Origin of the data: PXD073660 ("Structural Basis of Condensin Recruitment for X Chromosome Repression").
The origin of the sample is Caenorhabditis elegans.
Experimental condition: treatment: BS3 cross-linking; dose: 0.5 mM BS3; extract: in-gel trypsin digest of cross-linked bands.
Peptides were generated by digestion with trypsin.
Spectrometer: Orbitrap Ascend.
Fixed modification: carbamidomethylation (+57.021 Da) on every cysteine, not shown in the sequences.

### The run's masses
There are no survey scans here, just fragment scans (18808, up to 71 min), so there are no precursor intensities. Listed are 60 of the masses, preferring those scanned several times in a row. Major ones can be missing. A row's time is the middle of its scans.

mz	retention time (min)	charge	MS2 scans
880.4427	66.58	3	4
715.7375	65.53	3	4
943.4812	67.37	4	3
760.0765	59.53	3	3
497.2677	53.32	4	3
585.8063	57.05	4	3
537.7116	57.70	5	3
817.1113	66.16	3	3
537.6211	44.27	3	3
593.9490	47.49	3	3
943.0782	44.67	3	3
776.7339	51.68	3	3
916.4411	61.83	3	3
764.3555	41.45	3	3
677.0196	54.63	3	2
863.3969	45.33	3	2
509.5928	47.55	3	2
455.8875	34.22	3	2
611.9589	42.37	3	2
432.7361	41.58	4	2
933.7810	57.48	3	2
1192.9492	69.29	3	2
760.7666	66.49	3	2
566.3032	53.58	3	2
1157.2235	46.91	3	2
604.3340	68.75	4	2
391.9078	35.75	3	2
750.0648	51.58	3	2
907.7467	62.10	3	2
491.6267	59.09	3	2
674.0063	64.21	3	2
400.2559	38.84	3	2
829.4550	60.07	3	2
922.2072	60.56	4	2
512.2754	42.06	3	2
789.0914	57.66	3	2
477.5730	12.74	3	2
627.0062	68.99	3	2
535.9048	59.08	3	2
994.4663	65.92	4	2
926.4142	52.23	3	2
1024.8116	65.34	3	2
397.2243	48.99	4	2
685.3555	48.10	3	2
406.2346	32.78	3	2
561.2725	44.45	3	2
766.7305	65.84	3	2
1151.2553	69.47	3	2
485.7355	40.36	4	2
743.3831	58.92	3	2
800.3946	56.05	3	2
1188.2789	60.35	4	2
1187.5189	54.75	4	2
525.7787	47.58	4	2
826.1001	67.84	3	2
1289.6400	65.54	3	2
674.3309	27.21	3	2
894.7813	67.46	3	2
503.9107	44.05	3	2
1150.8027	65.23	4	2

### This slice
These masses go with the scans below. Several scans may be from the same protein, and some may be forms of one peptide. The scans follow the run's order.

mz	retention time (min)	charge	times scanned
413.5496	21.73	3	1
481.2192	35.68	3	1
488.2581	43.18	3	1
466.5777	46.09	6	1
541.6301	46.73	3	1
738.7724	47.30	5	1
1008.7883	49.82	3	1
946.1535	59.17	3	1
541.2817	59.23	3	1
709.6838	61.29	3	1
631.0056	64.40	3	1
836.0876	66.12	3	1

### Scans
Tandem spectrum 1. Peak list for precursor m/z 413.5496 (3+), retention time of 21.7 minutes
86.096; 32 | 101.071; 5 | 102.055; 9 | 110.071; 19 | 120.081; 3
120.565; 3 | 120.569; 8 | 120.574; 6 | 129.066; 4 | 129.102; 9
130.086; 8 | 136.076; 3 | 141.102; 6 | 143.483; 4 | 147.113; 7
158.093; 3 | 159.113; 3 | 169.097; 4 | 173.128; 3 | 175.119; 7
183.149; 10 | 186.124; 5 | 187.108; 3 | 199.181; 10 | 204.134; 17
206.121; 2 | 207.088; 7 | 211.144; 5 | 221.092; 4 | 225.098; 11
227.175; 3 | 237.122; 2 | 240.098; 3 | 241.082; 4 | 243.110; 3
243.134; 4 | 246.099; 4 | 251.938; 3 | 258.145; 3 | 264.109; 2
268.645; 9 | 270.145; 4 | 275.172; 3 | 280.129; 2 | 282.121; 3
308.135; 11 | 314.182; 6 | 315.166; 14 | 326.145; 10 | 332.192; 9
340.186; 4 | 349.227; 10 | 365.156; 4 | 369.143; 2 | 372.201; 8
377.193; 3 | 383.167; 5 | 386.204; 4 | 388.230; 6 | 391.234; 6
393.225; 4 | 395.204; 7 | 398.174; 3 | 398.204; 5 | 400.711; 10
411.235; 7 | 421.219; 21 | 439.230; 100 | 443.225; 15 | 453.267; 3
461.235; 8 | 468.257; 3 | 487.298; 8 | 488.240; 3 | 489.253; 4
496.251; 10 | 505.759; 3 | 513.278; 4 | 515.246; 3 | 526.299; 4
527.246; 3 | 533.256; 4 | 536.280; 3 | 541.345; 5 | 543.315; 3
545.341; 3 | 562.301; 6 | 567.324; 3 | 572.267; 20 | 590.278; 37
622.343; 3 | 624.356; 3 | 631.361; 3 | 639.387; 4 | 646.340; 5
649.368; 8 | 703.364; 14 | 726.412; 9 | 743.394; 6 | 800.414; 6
Top candidate: unassigned

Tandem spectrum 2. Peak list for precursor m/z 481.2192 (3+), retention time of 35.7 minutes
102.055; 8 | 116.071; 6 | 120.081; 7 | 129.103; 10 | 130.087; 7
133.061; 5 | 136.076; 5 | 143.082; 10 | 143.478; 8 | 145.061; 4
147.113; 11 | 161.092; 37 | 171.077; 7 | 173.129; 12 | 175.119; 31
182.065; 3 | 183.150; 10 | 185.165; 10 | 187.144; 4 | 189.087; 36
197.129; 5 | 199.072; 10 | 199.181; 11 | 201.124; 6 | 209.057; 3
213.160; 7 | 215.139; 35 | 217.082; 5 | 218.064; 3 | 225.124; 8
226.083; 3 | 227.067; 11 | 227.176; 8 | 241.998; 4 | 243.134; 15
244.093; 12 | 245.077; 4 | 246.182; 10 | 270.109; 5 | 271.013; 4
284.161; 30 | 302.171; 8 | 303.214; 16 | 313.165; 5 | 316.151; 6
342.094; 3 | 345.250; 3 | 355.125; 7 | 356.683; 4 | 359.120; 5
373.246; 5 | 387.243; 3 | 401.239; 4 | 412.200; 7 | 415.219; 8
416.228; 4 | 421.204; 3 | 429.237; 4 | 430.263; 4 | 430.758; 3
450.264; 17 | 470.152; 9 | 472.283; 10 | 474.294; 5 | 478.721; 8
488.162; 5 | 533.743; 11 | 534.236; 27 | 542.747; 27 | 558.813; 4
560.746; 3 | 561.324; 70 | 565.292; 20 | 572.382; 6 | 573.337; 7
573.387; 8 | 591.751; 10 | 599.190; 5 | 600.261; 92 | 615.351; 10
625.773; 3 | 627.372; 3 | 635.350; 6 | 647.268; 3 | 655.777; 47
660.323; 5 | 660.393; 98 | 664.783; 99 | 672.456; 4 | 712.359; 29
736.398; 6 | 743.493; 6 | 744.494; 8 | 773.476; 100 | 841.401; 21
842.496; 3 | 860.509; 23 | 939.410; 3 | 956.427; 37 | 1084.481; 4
Top candidate: NKDQEDHREDR (0.40); else NKDQDEHREDR (0.05)
Protein: Pre-mRNA-splicing factor CWC22 homolog (let-858, Q17336), if the peptide is right
Peak identities (first sequence):
y1 175.119
y5 712.359
y5++ 356.683
y7 956.427
y7++ 478.721
y8 1084.481
y8++ 542.747
y9++ 600.261
y7-NH3 939.410
y8-H2O++ 533.743
y8-NH3++ 534.236
y9-NH3++ 591.751
y10-NH3++ 655.777
b3-NH3++ 171.077
b10-NH3++ 625.773
imm(E) 102.055

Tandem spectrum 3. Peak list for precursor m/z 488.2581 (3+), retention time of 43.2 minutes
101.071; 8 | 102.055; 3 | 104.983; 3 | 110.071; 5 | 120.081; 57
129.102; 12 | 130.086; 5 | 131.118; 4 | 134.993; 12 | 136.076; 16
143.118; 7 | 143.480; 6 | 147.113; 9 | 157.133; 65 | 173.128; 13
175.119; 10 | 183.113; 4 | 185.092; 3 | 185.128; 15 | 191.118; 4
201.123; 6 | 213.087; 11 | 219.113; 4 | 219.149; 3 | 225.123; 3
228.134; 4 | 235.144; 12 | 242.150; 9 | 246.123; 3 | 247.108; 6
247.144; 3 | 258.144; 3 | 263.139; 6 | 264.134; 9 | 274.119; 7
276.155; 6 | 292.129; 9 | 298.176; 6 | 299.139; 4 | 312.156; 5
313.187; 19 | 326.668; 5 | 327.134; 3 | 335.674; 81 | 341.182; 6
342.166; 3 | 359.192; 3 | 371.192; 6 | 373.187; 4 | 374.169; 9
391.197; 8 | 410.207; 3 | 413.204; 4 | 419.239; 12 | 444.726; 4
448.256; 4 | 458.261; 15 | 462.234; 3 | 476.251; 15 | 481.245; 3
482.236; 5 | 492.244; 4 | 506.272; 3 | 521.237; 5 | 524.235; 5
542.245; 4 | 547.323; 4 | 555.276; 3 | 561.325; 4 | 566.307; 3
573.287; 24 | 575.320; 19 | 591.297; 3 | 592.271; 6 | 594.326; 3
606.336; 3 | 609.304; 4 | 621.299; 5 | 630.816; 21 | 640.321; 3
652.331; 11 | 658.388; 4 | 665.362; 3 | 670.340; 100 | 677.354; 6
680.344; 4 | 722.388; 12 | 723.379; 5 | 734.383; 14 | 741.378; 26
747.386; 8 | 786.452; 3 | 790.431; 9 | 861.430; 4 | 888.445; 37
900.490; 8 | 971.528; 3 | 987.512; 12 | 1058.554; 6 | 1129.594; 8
Top candidate: AIQYVVAPDVMEK (0.75)
Peak identities:
y1 147.113
y2 276.155
y4 506.272
y5 621.299
y8 888.445
y8++ 444.726
y9 987.512
b2 185.128
b3 313.187
b4 476.251
b5 575.320
y1-H2O 129.102
y1-NH3 130.086
y2-H2O 258.144
y11-H2O++ 630.816
a2 157.133
a4 448.256
a5 547.323
internal PDV 312.156
internal QYV 391.197
imm(Q) 101.071
imm(E) 102.055
imm(Y) 136.076

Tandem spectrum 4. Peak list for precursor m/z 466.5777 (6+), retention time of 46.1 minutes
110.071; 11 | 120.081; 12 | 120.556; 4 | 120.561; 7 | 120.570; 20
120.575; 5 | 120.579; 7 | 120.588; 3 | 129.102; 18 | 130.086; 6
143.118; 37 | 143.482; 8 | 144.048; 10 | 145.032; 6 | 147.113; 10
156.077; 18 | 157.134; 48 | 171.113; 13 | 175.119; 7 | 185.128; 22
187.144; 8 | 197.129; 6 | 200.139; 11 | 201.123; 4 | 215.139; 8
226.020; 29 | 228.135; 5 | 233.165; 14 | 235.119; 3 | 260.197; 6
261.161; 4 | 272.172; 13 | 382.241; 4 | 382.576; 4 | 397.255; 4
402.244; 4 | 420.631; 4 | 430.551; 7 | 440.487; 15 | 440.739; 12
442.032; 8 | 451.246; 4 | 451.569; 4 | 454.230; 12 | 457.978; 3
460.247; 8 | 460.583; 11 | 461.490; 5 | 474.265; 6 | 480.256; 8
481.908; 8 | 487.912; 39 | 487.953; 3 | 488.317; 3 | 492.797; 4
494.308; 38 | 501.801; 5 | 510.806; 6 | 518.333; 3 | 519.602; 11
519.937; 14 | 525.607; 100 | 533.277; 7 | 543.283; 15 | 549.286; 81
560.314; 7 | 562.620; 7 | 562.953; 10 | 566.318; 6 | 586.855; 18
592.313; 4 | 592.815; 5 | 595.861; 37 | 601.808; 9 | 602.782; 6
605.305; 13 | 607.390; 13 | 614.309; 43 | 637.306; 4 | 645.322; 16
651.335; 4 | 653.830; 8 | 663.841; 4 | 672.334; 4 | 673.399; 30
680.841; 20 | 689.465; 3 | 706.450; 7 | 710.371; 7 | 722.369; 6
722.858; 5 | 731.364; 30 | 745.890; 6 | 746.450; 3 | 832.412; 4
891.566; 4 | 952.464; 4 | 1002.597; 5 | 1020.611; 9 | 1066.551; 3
Top candidate: not identified

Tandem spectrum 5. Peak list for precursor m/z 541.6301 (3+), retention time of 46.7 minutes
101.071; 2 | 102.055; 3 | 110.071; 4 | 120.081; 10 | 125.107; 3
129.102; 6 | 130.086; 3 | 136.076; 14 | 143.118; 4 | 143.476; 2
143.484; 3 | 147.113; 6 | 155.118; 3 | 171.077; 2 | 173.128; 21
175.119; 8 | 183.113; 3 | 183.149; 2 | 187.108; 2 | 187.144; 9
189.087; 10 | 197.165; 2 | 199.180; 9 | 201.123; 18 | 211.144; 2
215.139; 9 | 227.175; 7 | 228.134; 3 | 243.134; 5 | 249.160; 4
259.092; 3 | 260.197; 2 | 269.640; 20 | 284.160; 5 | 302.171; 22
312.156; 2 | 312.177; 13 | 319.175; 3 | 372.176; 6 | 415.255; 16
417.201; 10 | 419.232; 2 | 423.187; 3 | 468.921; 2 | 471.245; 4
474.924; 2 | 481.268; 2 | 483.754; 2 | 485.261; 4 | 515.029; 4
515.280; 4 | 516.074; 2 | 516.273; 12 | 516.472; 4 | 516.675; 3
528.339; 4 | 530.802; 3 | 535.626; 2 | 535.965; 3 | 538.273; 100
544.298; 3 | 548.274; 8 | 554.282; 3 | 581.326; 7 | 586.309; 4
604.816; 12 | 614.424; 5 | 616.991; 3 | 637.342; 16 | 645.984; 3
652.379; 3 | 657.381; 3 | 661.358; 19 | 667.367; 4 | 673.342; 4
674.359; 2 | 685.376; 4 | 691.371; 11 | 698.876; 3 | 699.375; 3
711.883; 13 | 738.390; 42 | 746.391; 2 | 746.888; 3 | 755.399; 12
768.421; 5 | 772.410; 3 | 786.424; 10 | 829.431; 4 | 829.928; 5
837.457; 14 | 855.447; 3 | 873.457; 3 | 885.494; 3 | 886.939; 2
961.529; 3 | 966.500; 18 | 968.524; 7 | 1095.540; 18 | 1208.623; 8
Top candidate: VTTILEEIDFMK(me2)R (0.45)
Protein: Intermediate filament protein ifa-3 (ifa-3, Q21065), if the peptide is right
Peak identities:
y1 175.119
y6 837.457
y6++ 419.232
y7 966.500
y7++ 483.754
y8 1095.540
y8++ 548.274
y9 1208.623
y9++ 604.816
y10++ 661.358
y11++ 711.883
y11+++ 474.924
b2 201.123
b3 302.171
b4 415.255
b5 528.339
b6 657.381
b7 786.424
b2-H2O 183.113
b3-H2O 284.160
b7-H2O 768.421
a2 173.128
p-H2O+++ 535.626
internal LEE 372.176
internal ILEE 485.261
imm(E) 102.055
imm(F) 120.081
p-H2O+++ M+1 535.965

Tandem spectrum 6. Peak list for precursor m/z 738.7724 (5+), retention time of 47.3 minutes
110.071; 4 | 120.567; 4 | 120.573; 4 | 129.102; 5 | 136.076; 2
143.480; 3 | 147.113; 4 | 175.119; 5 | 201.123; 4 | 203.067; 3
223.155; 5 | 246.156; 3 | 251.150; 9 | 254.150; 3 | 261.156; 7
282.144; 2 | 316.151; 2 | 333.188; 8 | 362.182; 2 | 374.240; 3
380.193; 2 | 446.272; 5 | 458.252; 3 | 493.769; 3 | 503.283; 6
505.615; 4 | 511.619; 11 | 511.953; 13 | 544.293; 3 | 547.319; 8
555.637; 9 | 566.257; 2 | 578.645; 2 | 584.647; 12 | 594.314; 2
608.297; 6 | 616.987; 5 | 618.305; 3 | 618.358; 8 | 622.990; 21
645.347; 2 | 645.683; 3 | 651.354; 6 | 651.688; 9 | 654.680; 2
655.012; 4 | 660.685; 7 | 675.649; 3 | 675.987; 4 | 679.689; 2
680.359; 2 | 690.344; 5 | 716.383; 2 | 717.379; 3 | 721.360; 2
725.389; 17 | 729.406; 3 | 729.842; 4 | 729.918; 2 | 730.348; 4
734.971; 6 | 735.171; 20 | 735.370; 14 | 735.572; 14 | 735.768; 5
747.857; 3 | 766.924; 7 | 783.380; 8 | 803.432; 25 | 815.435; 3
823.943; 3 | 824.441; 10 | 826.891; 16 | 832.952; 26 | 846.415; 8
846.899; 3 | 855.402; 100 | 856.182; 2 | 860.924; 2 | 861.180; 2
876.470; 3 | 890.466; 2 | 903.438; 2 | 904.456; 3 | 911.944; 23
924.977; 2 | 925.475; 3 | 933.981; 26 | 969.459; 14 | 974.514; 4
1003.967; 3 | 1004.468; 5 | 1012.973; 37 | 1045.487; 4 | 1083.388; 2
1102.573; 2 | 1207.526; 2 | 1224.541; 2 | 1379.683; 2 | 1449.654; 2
Top candidate: no reliable match

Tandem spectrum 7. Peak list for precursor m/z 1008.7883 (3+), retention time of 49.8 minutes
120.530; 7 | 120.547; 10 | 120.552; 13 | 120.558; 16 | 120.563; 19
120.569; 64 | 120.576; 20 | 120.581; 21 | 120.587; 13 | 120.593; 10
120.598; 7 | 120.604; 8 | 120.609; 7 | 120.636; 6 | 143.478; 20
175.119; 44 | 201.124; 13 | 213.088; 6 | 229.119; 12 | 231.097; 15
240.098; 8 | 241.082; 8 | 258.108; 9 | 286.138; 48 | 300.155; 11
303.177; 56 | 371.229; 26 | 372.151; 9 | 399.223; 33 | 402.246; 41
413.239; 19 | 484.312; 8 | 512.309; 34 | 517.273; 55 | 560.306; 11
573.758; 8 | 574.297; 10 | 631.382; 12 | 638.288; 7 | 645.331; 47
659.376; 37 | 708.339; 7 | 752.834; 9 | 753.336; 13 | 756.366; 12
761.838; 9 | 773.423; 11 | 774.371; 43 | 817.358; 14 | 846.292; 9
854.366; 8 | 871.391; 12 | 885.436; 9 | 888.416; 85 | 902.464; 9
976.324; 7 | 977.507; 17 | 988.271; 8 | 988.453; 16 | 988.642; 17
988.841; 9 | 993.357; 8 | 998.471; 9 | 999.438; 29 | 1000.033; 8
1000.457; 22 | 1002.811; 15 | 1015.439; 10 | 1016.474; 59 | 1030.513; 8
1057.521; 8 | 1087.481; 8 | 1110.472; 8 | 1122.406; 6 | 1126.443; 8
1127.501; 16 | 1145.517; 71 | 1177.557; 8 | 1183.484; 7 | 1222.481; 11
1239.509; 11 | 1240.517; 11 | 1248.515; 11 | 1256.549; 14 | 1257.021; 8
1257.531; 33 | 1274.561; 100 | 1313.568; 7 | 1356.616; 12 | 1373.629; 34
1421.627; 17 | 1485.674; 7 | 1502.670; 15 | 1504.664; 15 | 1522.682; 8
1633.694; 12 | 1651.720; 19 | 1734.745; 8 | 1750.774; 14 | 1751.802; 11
Top candidate: VADILFNEQM(ox)DETEVEEQNEQDVQR (0.75)
Peak identities:
y1 175.119
y2 303.177
y3 402.246
y4 517.273
y5 645.331
y6 774.371
y7 888.416
y8 1016.474
y9 1145.517
y10 1274.561
y11 1373.629
y12 1502.670
y19++ 1183.484
y20++ 1257.021
y21++ 1313.568
b3 286.138
b4 399.223
b5 512.309
b6 659.376
b7 773.423
b8 902.464
b9 1030.513
b10 1177.557
b12 1421.627
b13 1522.682
b14 1651.720
b15 1750.774
y6-H2O 756.366
y7-NH3 871.391
y8-H2O 998.471
y9-H2O 1127.501
y10-H2O 1256.549
y10-NH3 1257.531
y20-NH3++ 1248.515
b8-NH3 885.436
b13-H2O 1504.664
b14-H2O 1633.694
a4 371.229
a5 484.312
a6 631.382
internal DI-CO 201.124
internal ET-H2O 213.088
internal DI 229.119
internal ET 231.097
internal EQ-H2O 240.098
internal EQ 258.108
internal ADI 300.155
internal NEQ 372.151
internal ADIL 413.239

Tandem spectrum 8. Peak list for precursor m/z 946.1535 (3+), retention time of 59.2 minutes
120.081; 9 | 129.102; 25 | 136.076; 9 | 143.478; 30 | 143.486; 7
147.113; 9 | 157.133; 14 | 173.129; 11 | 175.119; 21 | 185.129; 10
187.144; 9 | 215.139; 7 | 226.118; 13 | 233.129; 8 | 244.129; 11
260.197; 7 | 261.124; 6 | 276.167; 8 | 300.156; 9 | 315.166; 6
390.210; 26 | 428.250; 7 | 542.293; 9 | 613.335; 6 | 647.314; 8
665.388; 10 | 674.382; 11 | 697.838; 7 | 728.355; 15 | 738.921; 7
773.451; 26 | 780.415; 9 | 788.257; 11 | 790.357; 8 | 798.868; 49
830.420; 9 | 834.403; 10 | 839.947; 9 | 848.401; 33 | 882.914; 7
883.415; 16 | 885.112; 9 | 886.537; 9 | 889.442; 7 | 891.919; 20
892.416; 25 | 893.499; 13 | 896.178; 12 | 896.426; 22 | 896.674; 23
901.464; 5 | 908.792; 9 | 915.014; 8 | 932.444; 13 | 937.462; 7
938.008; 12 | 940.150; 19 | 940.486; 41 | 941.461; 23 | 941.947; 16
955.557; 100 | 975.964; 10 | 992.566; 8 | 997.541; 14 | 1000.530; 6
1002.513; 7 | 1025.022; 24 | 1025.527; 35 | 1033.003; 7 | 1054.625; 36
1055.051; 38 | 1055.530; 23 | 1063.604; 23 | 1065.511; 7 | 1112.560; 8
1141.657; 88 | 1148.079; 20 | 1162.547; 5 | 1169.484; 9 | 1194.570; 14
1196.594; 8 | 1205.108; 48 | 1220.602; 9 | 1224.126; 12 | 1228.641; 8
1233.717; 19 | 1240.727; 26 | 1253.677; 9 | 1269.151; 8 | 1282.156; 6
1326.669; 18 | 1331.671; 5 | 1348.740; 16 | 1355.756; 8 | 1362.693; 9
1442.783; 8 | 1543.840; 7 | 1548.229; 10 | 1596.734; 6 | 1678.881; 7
Top candidate: none found

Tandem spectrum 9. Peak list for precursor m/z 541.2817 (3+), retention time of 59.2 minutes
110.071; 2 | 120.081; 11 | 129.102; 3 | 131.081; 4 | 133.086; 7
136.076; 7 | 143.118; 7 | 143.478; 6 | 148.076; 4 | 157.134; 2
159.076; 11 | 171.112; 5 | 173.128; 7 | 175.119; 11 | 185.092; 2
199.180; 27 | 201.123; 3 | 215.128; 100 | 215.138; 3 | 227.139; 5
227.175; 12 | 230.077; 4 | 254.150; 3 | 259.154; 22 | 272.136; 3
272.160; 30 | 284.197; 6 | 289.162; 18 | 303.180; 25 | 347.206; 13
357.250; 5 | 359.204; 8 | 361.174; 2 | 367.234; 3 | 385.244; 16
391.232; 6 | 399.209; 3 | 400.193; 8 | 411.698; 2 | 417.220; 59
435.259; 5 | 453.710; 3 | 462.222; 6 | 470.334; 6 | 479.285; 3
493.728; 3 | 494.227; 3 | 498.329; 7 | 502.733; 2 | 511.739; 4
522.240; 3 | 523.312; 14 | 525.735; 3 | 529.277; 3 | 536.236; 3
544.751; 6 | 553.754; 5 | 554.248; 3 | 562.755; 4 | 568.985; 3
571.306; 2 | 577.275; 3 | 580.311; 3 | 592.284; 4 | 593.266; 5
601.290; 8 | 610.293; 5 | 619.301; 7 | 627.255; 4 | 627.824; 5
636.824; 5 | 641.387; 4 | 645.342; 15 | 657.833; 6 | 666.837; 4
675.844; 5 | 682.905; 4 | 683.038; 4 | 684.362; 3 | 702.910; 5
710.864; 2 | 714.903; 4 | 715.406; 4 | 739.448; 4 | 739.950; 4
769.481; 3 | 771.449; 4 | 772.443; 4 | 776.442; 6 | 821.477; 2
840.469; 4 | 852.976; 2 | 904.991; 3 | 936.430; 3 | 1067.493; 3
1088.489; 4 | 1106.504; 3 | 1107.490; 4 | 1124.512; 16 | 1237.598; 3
Top candidate: SLAIIQNYQNNSTR (0.50)
Protein: Secreted protein (CELE_K10C2.7, Q967F0), if the peptide is right
Peak identities:
y1 175.119
y9 1124.512
y9++ 562.755
y10 1237.598
y10++ 619.301
y11++ 675.844
b2 201.123
b3 272.160
b4 385.244
b5 498.329
y9-H2O 1106.504
y9-NH3 1107.490
y9-H2O++ 553.754
y9-NH3++ 554.248
y10-H2O++ 610.293
y11-H2O++ 666.837
b3-H2O 254.150
b4-H2O 367.234
a2 173.128
a4 357.250
a5 470.334
imm(Y) 136.076

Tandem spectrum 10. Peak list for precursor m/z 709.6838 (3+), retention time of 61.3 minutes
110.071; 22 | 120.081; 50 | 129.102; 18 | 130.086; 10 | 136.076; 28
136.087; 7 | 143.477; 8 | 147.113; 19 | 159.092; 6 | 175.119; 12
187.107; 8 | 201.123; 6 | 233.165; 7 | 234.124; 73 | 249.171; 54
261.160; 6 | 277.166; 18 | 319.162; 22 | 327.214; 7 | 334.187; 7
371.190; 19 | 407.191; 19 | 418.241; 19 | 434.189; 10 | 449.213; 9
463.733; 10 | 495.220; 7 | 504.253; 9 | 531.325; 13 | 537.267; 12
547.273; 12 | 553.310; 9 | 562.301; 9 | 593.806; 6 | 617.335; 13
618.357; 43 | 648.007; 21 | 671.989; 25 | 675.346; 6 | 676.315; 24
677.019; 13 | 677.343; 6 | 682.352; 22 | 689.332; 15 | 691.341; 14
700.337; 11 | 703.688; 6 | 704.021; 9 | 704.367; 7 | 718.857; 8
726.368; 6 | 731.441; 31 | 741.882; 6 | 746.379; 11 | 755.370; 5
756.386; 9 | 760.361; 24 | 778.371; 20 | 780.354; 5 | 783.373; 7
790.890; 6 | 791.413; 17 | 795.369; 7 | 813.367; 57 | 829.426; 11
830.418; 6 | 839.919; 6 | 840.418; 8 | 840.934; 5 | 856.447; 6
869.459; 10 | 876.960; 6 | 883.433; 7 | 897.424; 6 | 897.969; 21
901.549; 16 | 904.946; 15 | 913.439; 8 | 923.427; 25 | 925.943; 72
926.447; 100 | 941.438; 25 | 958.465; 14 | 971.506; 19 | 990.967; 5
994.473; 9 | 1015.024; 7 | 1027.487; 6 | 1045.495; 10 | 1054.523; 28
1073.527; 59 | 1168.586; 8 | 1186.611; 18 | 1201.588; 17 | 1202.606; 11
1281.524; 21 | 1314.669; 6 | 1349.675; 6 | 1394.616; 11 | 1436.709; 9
Top candidate: unidentified

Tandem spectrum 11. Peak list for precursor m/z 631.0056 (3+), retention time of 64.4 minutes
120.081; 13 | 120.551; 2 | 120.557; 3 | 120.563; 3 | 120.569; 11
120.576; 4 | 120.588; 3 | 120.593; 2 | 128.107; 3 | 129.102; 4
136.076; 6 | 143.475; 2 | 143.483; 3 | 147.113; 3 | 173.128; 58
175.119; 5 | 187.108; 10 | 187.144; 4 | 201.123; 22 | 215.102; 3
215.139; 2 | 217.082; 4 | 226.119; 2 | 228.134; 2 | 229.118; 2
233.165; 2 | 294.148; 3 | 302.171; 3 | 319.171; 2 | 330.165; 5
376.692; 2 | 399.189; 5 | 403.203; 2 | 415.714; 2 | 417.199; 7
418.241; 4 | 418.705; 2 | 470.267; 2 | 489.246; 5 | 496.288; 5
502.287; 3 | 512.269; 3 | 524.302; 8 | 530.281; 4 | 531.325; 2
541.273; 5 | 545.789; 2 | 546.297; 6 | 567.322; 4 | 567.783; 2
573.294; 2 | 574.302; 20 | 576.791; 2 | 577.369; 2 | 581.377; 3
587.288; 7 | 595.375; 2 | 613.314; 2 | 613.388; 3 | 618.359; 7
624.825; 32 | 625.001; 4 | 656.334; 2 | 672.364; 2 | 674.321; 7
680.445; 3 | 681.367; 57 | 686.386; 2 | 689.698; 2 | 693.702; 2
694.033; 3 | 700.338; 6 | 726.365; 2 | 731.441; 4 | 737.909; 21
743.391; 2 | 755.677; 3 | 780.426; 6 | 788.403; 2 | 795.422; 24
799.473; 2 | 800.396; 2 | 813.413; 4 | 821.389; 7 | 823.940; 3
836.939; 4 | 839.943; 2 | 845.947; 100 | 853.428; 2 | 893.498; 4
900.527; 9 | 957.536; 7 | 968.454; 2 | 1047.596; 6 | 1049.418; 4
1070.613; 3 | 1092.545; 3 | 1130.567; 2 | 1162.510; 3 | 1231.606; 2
Top candidate: none found

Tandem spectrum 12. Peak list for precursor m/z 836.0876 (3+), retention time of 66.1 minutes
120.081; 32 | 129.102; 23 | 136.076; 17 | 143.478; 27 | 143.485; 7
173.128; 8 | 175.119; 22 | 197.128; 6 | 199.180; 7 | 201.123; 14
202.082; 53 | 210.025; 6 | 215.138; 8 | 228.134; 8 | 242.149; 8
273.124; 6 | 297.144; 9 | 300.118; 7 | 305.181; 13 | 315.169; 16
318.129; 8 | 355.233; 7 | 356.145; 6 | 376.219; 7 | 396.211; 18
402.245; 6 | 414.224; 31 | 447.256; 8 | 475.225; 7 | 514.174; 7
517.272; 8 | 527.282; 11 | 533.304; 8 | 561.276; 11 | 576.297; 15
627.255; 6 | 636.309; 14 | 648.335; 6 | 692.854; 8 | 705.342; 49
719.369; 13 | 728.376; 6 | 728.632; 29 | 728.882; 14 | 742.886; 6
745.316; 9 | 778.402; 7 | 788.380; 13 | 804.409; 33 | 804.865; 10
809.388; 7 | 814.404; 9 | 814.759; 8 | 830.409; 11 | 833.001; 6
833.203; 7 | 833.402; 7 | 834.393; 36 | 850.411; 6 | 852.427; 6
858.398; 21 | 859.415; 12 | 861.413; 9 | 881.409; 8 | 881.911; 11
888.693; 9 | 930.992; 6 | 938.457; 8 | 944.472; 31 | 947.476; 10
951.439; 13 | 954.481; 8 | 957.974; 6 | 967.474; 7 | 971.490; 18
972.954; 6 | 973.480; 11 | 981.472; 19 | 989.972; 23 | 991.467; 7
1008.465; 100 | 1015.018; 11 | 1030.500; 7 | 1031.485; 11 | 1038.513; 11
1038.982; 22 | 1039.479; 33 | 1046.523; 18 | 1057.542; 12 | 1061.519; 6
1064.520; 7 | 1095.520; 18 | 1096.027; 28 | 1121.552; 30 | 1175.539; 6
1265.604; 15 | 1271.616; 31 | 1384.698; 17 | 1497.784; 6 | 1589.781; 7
Top candidate: ITTDLNMKPEEILGM(ox)VEEAAGTK (0.75)
Peak identities:
y3 305.181
y4 376.219
y5 447.256
y6 576.297
y7 705.342
y8 804.409
y9 951.439
y10 1008.465
y11 1121.552
y11++ 561.276
y15 1589.781
y19++ 1038.513
y20++ 1096.027
b2 215.138
b14++ 778.402
b18++ 1030.500
y1-H2O 129.102
y10-CH4SO 944.472
b2-H2O 197.128
p-NH3+++ 830.409
internal TTD-H2O 300.118
internal TTD 318.129
internal PEE 356.145

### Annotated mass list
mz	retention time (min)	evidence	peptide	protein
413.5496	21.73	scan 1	no label	-
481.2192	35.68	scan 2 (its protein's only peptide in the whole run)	NKDQEDHREDR (only a guess)	let-858, if the peptide is right (rests on one peptide)
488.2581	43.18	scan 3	AIQYVVAPDVMEK (uncertain)	-
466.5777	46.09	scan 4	no label	-
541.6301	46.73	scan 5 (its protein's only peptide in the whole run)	VTTILEEIDFMK(me2)R (only a guess)	ifa-3, if the peptide is right (rests on one peptide)
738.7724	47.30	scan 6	no label	-
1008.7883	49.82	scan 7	VADILFNEQM(ox)DETEVEEQNEQDVQR (uncertain)	-
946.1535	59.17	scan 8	no label	-
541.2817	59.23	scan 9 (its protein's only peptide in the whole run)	SLAIIQNYQNNSTR (only a guess)	Secreted protein (Q967F0), if the peptide is right (rests on one peptide)
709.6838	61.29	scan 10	no label	-
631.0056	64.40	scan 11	no label	-
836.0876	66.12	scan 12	ITTDLNMKPEEILGM(ox)VEEAAGTK (uncertain)	-